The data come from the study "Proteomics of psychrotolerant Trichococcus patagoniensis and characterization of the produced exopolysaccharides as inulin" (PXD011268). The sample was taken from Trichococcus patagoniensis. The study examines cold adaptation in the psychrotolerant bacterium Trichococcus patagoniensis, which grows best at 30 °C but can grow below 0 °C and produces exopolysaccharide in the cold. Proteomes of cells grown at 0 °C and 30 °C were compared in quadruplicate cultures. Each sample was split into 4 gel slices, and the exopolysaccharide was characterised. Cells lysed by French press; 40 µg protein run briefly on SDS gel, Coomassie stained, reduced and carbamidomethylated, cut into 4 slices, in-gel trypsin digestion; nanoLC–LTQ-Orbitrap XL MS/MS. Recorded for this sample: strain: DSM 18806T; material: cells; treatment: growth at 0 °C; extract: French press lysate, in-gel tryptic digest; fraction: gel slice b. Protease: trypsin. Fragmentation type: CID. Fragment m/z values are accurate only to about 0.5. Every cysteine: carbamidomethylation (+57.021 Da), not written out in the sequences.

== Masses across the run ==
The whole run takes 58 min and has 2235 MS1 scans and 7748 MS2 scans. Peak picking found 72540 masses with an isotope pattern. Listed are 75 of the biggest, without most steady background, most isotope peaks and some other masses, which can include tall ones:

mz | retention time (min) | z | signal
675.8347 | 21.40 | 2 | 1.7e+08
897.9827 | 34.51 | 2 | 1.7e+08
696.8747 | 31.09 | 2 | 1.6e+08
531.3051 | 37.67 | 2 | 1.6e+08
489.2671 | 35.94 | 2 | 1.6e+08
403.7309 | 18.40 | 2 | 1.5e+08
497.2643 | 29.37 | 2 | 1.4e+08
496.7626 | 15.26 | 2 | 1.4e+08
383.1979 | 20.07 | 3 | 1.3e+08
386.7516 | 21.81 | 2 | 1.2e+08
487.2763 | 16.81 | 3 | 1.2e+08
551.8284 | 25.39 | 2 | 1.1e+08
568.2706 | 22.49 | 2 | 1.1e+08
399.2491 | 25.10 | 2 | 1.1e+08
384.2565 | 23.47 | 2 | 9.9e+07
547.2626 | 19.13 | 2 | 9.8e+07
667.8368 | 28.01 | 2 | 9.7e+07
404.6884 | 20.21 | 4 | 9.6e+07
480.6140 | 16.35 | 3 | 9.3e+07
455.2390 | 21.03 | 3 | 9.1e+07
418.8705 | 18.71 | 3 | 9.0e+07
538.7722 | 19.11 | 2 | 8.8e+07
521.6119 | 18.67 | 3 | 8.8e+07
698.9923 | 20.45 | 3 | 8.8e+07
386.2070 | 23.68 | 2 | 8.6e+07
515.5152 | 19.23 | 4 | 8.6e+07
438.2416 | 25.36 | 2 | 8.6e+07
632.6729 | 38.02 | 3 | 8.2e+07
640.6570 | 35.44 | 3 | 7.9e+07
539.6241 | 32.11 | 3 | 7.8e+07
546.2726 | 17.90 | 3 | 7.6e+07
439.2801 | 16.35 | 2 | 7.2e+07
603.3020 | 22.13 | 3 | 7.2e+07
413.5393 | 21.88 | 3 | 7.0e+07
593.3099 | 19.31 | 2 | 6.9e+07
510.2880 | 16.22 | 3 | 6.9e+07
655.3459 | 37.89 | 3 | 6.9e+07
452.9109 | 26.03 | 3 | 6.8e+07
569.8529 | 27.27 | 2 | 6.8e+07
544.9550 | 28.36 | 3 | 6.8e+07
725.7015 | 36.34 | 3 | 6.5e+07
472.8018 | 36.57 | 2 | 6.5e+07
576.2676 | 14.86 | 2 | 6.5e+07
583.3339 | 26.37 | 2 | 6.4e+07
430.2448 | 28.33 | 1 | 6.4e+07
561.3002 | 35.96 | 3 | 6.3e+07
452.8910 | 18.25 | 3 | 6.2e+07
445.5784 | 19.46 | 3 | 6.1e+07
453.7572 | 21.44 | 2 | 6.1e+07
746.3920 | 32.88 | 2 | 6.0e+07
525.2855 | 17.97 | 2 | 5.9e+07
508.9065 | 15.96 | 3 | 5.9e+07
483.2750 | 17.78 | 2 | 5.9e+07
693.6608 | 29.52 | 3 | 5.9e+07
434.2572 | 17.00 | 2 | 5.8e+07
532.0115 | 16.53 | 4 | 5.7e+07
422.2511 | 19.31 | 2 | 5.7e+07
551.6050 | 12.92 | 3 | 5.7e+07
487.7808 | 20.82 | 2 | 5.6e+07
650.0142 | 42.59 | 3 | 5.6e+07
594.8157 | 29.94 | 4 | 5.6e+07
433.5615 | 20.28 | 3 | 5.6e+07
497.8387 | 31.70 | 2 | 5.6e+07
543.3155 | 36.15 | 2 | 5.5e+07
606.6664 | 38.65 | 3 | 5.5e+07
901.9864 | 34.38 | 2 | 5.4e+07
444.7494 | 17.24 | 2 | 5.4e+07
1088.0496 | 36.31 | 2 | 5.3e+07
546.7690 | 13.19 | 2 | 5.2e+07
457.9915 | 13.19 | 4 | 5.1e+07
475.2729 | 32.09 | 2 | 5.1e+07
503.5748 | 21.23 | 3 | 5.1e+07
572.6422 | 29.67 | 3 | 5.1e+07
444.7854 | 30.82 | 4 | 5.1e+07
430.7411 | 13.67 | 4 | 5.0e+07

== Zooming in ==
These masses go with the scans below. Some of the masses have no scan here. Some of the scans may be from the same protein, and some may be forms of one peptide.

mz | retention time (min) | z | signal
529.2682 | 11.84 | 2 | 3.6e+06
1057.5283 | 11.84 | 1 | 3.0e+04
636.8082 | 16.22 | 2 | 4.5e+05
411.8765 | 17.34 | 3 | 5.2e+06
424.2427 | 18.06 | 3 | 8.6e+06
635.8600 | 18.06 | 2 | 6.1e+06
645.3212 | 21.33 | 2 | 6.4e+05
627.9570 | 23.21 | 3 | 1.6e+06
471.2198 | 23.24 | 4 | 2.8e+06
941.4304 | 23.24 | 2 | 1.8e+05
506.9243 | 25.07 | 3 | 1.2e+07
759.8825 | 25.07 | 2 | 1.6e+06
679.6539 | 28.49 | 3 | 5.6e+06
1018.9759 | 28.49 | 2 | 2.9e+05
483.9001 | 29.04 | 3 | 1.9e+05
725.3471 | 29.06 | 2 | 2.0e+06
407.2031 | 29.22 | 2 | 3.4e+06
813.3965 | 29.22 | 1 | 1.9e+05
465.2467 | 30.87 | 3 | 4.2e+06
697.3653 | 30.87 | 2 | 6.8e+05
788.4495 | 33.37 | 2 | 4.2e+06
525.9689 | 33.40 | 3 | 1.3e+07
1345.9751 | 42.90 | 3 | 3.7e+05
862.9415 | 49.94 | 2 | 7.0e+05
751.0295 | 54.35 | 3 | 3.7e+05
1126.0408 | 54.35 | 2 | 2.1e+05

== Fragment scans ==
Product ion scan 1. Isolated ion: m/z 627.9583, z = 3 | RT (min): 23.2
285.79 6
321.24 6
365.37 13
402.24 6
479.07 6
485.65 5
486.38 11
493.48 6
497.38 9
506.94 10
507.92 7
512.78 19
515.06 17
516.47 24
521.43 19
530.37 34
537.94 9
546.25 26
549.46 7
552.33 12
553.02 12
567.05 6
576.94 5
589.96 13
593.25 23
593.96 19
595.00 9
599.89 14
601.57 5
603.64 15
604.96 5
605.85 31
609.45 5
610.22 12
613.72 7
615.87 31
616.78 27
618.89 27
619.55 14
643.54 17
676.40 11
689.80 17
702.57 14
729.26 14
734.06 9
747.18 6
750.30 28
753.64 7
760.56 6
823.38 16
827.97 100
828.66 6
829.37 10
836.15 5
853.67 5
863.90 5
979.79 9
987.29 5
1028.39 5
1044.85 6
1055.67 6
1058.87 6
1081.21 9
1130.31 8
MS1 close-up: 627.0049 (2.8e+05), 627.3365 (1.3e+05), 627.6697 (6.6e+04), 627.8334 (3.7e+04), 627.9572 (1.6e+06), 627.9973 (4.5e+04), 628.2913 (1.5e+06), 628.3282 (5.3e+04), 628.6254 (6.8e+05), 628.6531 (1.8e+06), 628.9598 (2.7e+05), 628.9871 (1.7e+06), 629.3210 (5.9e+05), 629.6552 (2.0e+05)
Sequence: NIHYSHSGYFGDDITR (0.99)
Labelled peaks:
619.55	y5
676.40	y6
823.38	y7
506.94	y13 3+
827.97	y14 2+
365.37	b3
530.37	b9 2+
603.64	b10 2+
689.80	b12 2+
486.38	y4-H2O
521.43	b9-H2O 2+

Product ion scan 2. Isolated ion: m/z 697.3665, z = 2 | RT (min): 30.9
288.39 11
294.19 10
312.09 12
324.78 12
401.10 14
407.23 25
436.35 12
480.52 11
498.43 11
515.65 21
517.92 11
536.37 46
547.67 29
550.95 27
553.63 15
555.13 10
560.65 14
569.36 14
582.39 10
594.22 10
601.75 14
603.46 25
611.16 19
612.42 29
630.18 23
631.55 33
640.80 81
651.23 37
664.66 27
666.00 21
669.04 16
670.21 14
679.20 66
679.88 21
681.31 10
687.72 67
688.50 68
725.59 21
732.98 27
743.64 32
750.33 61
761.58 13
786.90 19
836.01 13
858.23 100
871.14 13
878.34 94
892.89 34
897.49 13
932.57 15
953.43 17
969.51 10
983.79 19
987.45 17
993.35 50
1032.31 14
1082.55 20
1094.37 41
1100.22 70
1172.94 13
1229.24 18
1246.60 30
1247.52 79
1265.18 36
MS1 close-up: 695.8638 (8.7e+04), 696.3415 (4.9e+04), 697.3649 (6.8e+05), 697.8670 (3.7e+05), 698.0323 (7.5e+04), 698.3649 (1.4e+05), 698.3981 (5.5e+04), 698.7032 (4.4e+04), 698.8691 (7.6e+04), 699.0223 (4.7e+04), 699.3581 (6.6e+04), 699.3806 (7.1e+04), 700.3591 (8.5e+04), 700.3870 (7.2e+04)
Sequence: LGETDKVDELFK (0.99)
Labelled peaks:
294.19	y2
407.23	y3
536.37	y4
651.23	y5
750.33	y6
878.34	y7
993.35	y8
1094.37	y9
547.67	y9 2+
612.42	y10 2+
640.80	y11 2+
401.10	b4
858.23	b8
987.45	b9
1100.22	b10
1247.52	b11
969.51	b9-H2O
1082.55	b10-H2O
688.50	prec-H2O 2+

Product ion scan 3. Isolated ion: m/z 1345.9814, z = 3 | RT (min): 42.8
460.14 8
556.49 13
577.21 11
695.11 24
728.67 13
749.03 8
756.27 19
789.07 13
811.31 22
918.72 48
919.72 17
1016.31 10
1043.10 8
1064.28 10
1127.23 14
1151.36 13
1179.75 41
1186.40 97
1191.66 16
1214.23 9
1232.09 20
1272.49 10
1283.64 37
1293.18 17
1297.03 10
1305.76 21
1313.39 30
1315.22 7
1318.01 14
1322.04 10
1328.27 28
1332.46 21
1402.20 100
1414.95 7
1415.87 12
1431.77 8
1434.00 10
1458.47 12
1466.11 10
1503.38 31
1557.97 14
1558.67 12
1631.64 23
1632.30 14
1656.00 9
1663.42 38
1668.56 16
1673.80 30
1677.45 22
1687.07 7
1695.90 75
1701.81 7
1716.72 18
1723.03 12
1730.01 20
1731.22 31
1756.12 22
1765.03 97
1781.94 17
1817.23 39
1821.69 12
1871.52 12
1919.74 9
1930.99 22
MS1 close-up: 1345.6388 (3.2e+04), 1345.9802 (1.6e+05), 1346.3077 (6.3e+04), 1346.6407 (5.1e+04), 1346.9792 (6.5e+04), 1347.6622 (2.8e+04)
Sequence: SVNTATAQM[Oxidation]AQIFANVASSQYGGCSADRVDEVLAPYAR selected as M+1 (0.95)
Labelled peaks:
577.21	y5
460.14	y8 2+
1064.28	y19 2+
1151.36	y21 2+
1186.40	y22 2+
1293.18	y24 2+
1402.20	y26 2+
1558.67	y29 2+
1631.64	y30 2+
1695.90	y31 2+
1731.22	y32 2+
1781.94	y33 2+
1817.23	y34 2+
1283.64	y36 3+
1821.69	b18
1730.01	b33 2+
1765.03	b34 2+
1930.99	b37 2+
1687.07	y31-H2O 2+
756.27	b8-NH3
1716.72	b17-H2O
918.72	y8 or y17 2+

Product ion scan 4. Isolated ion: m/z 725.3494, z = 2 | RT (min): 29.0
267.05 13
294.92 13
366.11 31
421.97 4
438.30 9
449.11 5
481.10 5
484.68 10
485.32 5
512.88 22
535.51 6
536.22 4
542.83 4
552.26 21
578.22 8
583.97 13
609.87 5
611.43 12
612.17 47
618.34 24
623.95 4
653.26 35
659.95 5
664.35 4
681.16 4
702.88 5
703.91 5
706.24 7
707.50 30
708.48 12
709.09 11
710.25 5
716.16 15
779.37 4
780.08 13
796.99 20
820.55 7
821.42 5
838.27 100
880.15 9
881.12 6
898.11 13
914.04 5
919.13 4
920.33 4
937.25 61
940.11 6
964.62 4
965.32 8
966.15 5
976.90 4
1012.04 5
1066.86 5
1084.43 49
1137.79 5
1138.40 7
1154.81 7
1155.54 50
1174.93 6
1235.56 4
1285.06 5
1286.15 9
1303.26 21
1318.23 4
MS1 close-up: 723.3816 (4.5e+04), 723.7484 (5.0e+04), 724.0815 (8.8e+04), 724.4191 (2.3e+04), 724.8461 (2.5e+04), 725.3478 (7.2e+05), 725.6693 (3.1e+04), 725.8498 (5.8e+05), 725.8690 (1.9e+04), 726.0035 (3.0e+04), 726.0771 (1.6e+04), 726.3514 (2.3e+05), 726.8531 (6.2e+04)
Sequence: MYAFVNATNYQK (0.99)
Labelled peaks:
438.30	y3
552.26	y4
653.26	y5
838.27	y7
937.25	y8
1084.43	y9
542.83	y9 2+
1155.54	y10
578.22	y10 2+
659.95	y11 2+
294.92	b2
366.11	b3
512.88	b4
612.17	b5
898.11	b8
1303.26	b11
706.24	y6-H2O
1138.40	y10-NH3
709.09	b6-NH3
779.37	b7-H2O
780.08	b7-NH3
880.15	b8-H2O
267.05	a2
583.97	a5
716.16	prec-H2O 2+
710.25	b6-NH3 M+1

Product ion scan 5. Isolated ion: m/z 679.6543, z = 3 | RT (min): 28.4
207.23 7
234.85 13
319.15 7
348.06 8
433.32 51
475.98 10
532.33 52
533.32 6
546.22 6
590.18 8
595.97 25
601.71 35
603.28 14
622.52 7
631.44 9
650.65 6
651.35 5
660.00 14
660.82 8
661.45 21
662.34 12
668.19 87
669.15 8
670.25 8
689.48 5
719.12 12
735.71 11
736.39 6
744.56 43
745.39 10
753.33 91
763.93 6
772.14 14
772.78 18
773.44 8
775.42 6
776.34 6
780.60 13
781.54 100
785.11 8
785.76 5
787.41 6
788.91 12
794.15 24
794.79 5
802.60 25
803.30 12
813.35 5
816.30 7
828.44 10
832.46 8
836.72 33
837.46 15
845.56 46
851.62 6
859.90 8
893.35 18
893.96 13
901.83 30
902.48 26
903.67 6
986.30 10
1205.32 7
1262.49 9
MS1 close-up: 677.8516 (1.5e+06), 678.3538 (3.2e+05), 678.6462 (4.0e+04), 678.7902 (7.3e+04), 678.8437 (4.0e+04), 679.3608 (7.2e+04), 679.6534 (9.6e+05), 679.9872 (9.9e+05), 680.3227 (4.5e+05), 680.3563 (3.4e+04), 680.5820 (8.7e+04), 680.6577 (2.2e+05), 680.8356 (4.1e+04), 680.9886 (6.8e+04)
Sequence: SFLQGWKDENGNEVNSGR (0.99)
Labelled peaks:
319.15	y3
433.32	y4
532.33	y5
661.45	y6
775.42	y7
832.46	y8
595.97	y11 2+
660.00	y12 2+
781.54	y14 2+
845.56	y15 2+
901.83	y16 2+
601.71	y16 3+
348.06	b3
546.22	b9 2+
603.28	b10 2+
1262.49	b11
803.30	b14 2+
859.90	b15 2+
794.15	b14-H2O 2+
207.23	a2
753.33	b13 2+ or y13 2+

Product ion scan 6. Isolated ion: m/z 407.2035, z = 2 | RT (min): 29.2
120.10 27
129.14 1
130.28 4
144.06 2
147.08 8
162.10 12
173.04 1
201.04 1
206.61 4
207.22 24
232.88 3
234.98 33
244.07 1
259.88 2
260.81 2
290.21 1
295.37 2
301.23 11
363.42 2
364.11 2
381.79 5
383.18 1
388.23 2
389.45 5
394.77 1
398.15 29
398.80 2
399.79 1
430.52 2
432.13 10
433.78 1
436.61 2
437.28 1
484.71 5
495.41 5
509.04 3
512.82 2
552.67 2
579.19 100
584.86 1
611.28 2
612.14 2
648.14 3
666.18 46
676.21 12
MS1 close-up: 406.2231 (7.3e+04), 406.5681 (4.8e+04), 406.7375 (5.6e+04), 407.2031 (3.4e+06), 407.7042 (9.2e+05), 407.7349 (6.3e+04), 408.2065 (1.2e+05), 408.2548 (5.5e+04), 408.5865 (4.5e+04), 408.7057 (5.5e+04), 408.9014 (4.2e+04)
Sequence: FSFMGPK (0.99)
Labelled peaks:
147.08	y1
301.23	y3
432.13	y4
579.19	y5
666.18	y6
234.98	b2
648.14	y6-H2O
364.11	b3-H2O
207.22	a2
398.15	prec-H2O 2+

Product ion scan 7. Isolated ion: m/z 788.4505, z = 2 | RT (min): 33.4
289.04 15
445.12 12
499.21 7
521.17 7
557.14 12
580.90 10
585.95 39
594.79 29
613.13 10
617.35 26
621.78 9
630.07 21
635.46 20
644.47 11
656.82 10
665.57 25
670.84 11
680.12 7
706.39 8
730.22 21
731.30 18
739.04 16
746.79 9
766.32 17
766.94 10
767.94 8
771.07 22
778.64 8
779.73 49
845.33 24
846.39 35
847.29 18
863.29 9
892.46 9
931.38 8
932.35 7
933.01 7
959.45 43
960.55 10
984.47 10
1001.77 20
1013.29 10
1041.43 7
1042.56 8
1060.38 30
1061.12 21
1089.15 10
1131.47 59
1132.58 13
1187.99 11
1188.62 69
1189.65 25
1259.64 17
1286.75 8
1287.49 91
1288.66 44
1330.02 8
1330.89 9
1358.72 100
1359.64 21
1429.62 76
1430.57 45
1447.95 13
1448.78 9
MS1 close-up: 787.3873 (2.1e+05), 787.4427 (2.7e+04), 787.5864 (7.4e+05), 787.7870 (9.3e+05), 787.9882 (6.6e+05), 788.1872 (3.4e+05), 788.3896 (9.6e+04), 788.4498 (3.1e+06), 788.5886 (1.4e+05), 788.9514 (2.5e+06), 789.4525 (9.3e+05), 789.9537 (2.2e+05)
Sequence: VFNTIRDLTAGVAAK (0.99)
Labelled peaks:
289.04	y3
617.35	y7
730.22	y8
845.33	y9
665.57	y13 2+
739.04	y14 2+
846.39	b7
959.45	b8
1060.38	b9
1131.47	b10
1188.62	b11
594.79	b11 2+
1287.49	b12
644.47	b12 2+
1358.72	b13
1429.62	b14
499.21	y6-NH3
984.47	y10-NH3
557.14	b5-H2O
1042.56	b9-H2O
1259.64	a12
445.12	y5 or b4-NH3
779.73	prec-H2O 2+
847.29	b7 M+1
960.55	b8 M+1
1132.58	b10 M+1
1189.65	b11 M+1
1288.66	b12 M+1
1359.64	b13 M+1
1430.57	b14 M+1

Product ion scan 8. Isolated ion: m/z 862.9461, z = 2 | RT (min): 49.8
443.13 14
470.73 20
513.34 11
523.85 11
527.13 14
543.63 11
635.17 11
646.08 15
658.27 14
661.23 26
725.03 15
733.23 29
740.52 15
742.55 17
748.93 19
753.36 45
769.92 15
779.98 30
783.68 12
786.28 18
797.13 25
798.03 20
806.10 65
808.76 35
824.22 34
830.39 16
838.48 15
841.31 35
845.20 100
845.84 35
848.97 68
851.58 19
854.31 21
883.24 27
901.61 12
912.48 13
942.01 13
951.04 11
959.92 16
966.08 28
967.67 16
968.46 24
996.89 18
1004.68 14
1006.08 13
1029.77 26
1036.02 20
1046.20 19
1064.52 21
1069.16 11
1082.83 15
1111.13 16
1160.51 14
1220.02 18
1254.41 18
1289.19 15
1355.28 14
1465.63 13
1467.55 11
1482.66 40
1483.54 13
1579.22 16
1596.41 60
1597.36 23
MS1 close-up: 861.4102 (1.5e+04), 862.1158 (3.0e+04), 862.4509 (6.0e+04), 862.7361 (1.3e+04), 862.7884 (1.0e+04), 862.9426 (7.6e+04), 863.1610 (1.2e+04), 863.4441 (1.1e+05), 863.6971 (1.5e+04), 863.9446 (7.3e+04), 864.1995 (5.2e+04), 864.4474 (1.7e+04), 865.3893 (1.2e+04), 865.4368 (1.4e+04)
Sequence: EILSLMDVYLADNTK (0.90)
Labelled peaks:
661.23	y6
824.22	y7
1482.66	y13
443.13	b4
1064.52	b9
1465.63	y13-NH3
883.24	b8-H2O
1483.54	y13 M+1

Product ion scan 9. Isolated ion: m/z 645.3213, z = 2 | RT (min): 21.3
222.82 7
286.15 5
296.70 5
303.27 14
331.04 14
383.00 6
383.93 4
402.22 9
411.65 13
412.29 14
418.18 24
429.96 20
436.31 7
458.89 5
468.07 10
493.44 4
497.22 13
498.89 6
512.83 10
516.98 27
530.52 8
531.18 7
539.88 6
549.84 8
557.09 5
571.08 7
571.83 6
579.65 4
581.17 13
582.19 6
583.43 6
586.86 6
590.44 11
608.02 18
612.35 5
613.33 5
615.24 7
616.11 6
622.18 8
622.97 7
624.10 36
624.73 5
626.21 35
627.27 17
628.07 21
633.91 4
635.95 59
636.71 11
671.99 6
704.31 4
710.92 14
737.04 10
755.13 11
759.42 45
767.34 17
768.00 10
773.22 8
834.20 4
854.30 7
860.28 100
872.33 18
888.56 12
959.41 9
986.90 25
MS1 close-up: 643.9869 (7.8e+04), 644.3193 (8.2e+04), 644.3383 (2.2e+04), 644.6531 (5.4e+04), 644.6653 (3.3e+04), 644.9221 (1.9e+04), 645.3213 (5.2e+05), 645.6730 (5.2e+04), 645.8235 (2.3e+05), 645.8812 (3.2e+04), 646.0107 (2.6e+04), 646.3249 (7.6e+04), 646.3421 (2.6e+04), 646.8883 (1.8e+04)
Sequence: AGDSVTIEVDGAR (0.99)
Labelled peaks:
303.27	y3
418.18	y4
516.98	y5
759.42	y7
860.28	y8
959.41	y9
581.17	y11 2+
331.04	b4
429.96	b5
531.18	b6
773.22	b8
872.33	b9
286.15	y3-NH3
412.29	b5-H2O
626.21	b7-H2O
755.13	b8-H2O
854.30	b9-H2O
402.22	a5
635.95	prec-H2O 2+
627.27	b7-H2O M+1

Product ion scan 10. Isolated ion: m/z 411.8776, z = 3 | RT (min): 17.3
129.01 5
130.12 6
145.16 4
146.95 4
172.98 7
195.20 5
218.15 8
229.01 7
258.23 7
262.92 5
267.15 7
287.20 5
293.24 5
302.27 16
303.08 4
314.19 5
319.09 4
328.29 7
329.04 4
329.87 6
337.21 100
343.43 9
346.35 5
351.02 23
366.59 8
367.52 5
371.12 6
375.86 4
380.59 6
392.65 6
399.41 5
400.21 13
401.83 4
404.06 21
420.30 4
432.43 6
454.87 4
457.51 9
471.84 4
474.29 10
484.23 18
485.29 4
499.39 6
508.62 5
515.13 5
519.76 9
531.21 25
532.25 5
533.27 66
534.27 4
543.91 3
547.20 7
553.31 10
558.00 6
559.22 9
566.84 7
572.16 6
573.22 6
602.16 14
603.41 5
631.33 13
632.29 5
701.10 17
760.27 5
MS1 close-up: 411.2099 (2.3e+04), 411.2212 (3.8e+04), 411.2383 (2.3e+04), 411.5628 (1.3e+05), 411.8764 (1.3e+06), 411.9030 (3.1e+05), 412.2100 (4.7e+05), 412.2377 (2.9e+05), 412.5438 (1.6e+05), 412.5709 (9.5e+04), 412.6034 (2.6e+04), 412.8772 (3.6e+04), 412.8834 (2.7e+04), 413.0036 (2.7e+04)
Sequence: TAKDWVEGEAK (0.99)
Labelled peaks:
146.95	y1
218.15	y2
404.06	y4
533.27	y5
531.21	y9 2+
172.98	b2
602.16	b5
701.10	b6
351.02	b6 2+
534.27	y5 M+1

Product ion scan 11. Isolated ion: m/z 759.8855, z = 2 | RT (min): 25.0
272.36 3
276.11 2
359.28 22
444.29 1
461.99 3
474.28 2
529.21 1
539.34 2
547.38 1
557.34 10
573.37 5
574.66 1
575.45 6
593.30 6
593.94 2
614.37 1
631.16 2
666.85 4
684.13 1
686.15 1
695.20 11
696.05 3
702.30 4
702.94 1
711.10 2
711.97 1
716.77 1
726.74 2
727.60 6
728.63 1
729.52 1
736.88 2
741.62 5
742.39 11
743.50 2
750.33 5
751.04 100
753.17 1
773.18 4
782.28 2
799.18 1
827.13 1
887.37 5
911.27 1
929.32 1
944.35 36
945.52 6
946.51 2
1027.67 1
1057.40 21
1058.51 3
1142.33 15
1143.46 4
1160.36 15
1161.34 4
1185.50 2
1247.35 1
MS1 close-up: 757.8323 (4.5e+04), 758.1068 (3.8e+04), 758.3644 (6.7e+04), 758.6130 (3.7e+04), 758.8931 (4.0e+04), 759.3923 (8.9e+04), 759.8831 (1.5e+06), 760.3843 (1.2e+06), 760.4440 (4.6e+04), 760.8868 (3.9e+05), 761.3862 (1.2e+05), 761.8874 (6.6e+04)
Sequence: EGFKIGNAEVDSPR (0.99)
Labelled peaks:
272.36	y2
359.28	y3
573.37	y5
702.30	y6
773.18	y7
887.37	y8
944.35	y9
1057.40	y10
593.30	y11 2+
666.85	y12 2+
695.20	y13 2+
461.99	b4
575.45	b5
1160.36	b11
557.34	b5-H2O
1142.33	b11-H2O
751.04	prec-H2O 2+
945.52	y9 M+1
1058.51	y10 M+1
1161.34	b11 M+1

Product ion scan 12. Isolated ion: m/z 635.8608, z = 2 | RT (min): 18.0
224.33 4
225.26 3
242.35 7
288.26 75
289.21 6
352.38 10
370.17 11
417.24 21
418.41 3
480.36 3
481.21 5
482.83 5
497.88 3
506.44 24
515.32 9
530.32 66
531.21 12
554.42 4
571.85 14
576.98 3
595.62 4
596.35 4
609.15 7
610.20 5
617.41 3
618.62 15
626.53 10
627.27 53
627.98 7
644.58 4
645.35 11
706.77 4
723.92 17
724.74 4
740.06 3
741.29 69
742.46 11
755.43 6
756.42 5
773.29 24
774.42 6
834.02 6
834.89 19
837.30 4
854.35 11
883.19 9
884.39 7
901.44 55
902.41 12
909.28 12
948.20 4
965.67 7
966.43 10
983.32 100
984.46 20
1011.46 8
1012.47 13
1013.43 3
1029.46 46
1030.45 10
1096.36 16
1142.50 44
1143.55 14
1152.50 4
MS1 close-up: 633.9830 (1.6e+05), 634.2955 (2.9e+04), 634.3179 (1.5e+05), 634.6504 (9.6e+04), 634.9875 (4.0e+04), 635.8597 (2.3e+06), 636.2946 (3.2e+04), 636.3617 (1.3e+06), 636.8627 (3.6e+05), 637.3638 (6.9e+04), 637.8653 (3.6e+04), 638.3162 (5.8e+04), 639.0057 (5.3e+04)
Sequence: KLQQQDIELR (0.99)
Labelled peaks:
288.26	y2
417.24	y3
530.32	y4
645.35	y5
773.29	y6
901.44	y7
1029.46	y8
515.32	y8 2+
1142.50	y9
571.85	y9 2+
370.17	b3
741.29	b6
854.35	b7
983.32	b8
1096.36	b9
755.43	y6-H2O
1011.46	y8-H2O
1012.47	y8-NH3
506.44	y8-H2O 2+
480.36	b4-H2O
481.21	b4-NH3
609.15	b5-NH3
837.30	b7-NH3
966.43	b8-NH3
418.41	y3 M+1
531.21	y4 M+1
742.46	b6 M+1
774.42	y6 M+1
902.41	y7 M+1
984.46	b8 M+1
1013.43	y8-NH3 M+1
1030.45	y8 M+1
1143.55	y9 M+1

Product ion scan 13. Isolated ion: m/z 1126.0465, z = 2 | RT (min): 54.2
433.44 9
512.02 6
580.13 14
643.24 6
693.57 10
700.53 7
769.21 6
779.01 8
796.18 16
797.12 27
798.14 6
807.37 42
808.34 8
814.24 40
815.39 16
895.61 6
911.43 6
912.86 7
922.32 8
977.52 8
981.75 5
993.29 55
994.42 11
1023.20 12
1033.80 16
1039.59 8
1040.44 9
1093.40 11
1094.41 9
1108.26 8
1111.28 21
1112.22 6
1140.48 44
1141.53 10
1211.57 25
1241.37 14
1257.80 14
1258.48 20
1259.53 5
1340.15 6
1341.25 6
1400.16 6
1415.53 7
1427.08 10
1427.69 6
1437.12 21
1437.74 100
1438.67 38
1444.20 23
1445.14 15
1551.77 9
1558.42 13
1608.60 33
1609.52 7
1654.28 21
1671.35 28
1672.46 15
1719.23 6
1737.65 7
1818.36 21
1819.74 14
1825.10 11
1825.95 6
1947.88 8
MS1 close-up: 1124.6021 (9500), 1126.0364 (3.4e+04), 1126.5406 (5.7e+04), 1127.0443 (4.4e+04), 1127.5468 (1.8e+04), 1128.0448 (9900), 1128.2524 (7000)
Sequence: IALESEGNPEAFWNIFEER (0.99)
Labelled peaks:
580.13	y4
807.37	y6
993.29	y7
1140.48	y8
1211.57	y9
1437.74	y11
1551.77	y12
1608.60	y13
1737.65	y14
912.86	y15 2+
977.52	y16 2+
1033.80	y17 2+
643.24	b6
814.24	b8
911.43	b9
1040.44	b10
1111.28	b11
1258.48	b12
1558.42	b14
1947.88	b17
796.18	b8-H2O
797.12	b8-NH3
1023.20	b10-NH3
1093.40	b11-H2O
1241.37	b12-NH3
1427.69	b13-NH3
798.14	b8-NH3 M+1
808.34	y6 M+1
815.39	b8 M+1
994.42	y7 M+1
1112.22	b11 M+1
1141.53	y8 M+1
1259.53	b12 M+1
1438.67	y11 M+1
1609.52	y13 M+1

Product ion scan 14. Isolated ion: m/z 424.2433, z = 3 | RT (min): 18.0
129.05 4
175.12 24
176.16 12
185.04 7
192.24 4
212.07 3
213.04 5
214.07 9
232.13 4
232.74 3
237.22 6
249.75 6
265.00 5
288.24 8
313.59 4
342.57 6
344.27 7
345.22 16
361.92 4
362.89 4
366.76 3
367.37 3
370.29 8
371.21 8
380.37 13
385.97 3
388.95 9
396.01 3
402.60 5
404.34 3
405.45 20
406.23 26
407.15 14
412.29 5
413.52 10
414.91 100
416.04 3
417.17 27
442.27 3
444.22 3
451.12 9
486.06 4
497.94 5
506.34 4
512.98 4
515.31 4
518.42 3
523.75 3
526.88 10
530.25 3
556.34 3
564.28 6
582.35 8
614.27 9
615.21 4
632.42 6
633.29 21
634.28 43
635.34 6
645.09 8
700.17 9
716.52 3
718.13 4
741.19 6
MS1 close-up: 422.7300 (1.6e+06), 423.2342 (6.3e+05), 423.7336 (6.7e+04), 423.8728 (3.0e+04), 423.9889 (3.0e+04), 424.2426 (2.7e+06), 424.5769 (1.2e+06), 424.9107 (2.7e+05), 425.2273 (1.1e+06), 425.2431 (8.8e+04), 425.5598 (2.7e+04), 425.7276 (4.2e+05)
Same neutral mass as scan 12, at another charge and at about the same time. Recurring here: scan 12's b3, y2, y3, y4 and y8 2+.
Sequence: KLQQQDIELR (0.99)
Labelled peaks:
175.12	y1
288.24	y2
417.17	y3
530.25	y4
451.12	y7 2+
515.31	y8 2+
370.29	b3

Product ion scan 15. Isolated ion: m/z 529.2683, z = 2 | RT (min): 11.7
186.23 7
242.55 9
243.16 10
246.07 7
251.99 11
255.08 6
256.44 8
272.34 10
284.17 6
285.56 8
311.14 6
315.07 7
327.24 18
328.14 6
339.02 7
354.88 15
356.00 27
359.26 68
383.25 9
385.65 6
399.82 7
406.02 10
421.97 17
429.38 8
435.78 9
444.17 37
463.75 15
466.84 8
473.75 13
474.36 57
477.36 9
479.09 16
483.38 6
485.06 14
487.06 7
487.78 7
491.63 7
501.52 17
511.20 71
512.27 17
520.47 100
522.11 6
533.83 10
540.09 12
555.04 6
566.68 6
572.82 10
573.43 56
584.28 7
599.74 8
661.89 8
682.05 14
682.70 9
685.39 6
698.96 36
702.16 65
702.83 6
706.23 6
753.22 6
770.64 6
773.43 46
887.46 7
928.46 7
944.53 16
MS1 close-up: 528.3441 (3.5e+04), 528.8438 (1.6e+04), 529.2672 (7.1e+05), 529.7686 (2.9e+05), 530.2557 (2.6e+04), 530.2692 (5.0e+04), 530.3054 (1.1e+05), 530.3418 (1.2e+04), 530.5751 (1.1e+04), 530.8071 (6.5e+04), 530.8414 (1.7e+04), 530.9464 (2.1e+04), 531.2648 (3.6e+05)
Relative to scan 11, the neutral mass is about 461.23 Da lighter. Recurring here: scan 11's y3, y5, y6, y7 and y9. Shifted by that mass: scan 11's b11 to 698.96 (b7 here).
Sequence: IGNAEVDSPR (0.99)
Labelled peaks:
359.26	y3
474.36	y4
573.43	y5
702.16	y6
773.43	y7
444.17	y8 2+
944.53	y9
356.00	b4
485.06	b5
584.28	b6
698.96	b7
255.08	y2-NH3
555.04	y5-H2O
463.75	y9-H2O 2+
339.02	b4-NH3
682.05	b7-NH3
520.47	prec-H2O 2+

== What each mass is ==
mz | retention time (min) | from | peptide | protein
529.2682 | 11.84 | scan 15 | IGNAEVDSPR | Ribonucleoside-triphosphate reductase class III catalytic subunit (A0A2T5IJN1)
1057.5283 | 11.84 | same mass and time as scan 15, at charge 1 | IGNAEVDSPR | Ribonucleoside-triphosphate reductase class III catalytic subunit (A0A2T5IJN1)
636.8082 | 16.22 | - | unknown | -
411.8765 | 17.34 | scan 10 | TAKDWVEGEAK | Ribonucleoside-triphosphate reductase class III catalytic subunit (A0A2T5IJN1)
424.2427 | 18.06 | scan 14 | KLQQQDIELR | Ribonucleoside-triphosphate reductase class III catalytic subunit (A0A2T5IJN1)
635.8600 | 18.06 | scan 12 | KLQQQDIELR | Ribonucleoside-triphosphate reductase class III catalytic subunit (A0A2T5IJN1)
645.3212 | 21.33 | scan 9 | AGDSVTIEVDGAR | CvpA family protein (A0A2T5IMU3)
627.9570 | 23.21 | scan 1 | NIHYSHSGYFGDDITR | CvpA family protein (A0A2T5IMU3)
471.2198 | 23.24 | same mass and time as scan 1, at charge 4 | NIHYSHSGYFGDDITR | CvpA family protein (A0A2T5IMU3)
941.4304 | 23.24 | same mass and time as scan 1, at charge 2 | NIHYSHSGYFGDDITR | CvpA family protein (A0A2T5IMU3)
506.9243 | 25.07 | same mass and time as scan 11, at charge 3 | EGFKIGNAEVDSPR | Ribonucleoside-triphosphate reductase class III catalytic subunit (A0A2T5IJN1)
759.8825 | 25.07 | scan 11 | EGFKIGNAEVDSPR | Ribonucleoside-triphosphate reductase class III catalytic subunit (A0A2T5IJN1)
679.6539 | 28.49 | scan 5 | SFLQGWKDENGNEVNSGR | Ribonucleoside-triphosphate reductase class III catalytic subunit (A0A2T5IJN1)
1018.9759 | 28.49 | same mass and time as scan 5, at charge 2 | SFLQGWKDENGNEVNSGR | Ribonucleoside-triphosphate reductase class III catalytic subunit (A0A2T5IJN1)
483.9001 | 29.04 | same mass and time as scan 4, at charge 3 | MYAFVNATNYQK | CvpA family protein (A0A2T5IMU3)
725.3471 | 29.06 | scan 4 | MYAFVNATNYQK | CvpA family protein (A0A2T5IMU3)
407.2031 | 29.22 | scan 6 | FSFMGPK | CvpA family protein (A0A2T5IMU3)
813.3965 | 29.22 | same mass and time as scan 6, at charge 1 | FSFMGPK | CvpA family protein (A0A2T5IMU3)
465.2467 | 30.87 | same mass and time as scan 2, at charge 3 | LGETDKVDELFK | Ribonucleoside-triphosphate reductase class III catalytic subunit (A0A2T5IJN1)
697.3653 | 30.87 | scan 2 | LGETDKVDELFK | Ribonucleoside-triphosphate reductase class III catalytic subunit (A0A2T5IJN1)
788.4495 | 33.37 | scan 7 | VFNTIRDLTAGVAAK | Ribonucleoside-triphosphate reductase class III catalytic subunit (A0A2T5IJN1)
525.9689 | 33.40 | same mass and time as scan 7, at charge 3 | VFNTIRDLTAGVAAK | Ribonucleoside-triphosphate reductase class III catalytic subunit (A0A2T5IJN1)
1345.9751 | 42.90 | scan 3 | SVNTATAQM[Oxidation]AQIFANVASSQYGGCSADRVDEVLAPYAR selected as M+1 | Ribonucleoside-triphosphate reductase class III catalytic subunit (A0A2T5IJN1)
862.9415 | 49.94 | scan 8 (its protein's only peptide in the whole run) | EILSLMDVYLADNTK | ppk (rests on one peptide)
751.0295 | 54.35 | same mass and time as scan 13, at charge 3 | IALESEGNPEAFWNIFEER | Ribonucleoside-triphosphate reductase class III catalytic subunit (A0A2T5IJN1)
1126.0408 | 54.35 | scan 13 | IALESEGNPEAFWNIFEER | Ribonucleoside-triphosphate reductase class III catalytic subunit (A0A2T5IJN1)

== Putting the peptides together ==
- Scans 1, 4, 6 and 9: 4 peptides of CvpA family protein (C8U37_10541, A0A2T5IMU3). These scans cover residues 200-215, 250-256, 415-426 and 506-518 of its 525 residues.
- Scans 2, 3, 5, 7, 10, 11, 12, 13, 14 and 15: 9 peptides of Ribonucleoside-triphosphate reductase class III catalytic subunit (C8U37_11194, A0A2T5IJN1). These scans cover residues 119-128, 150-164, 211-262, 271-281, 413-430, 443-461 and 497-508 of its 740 residues.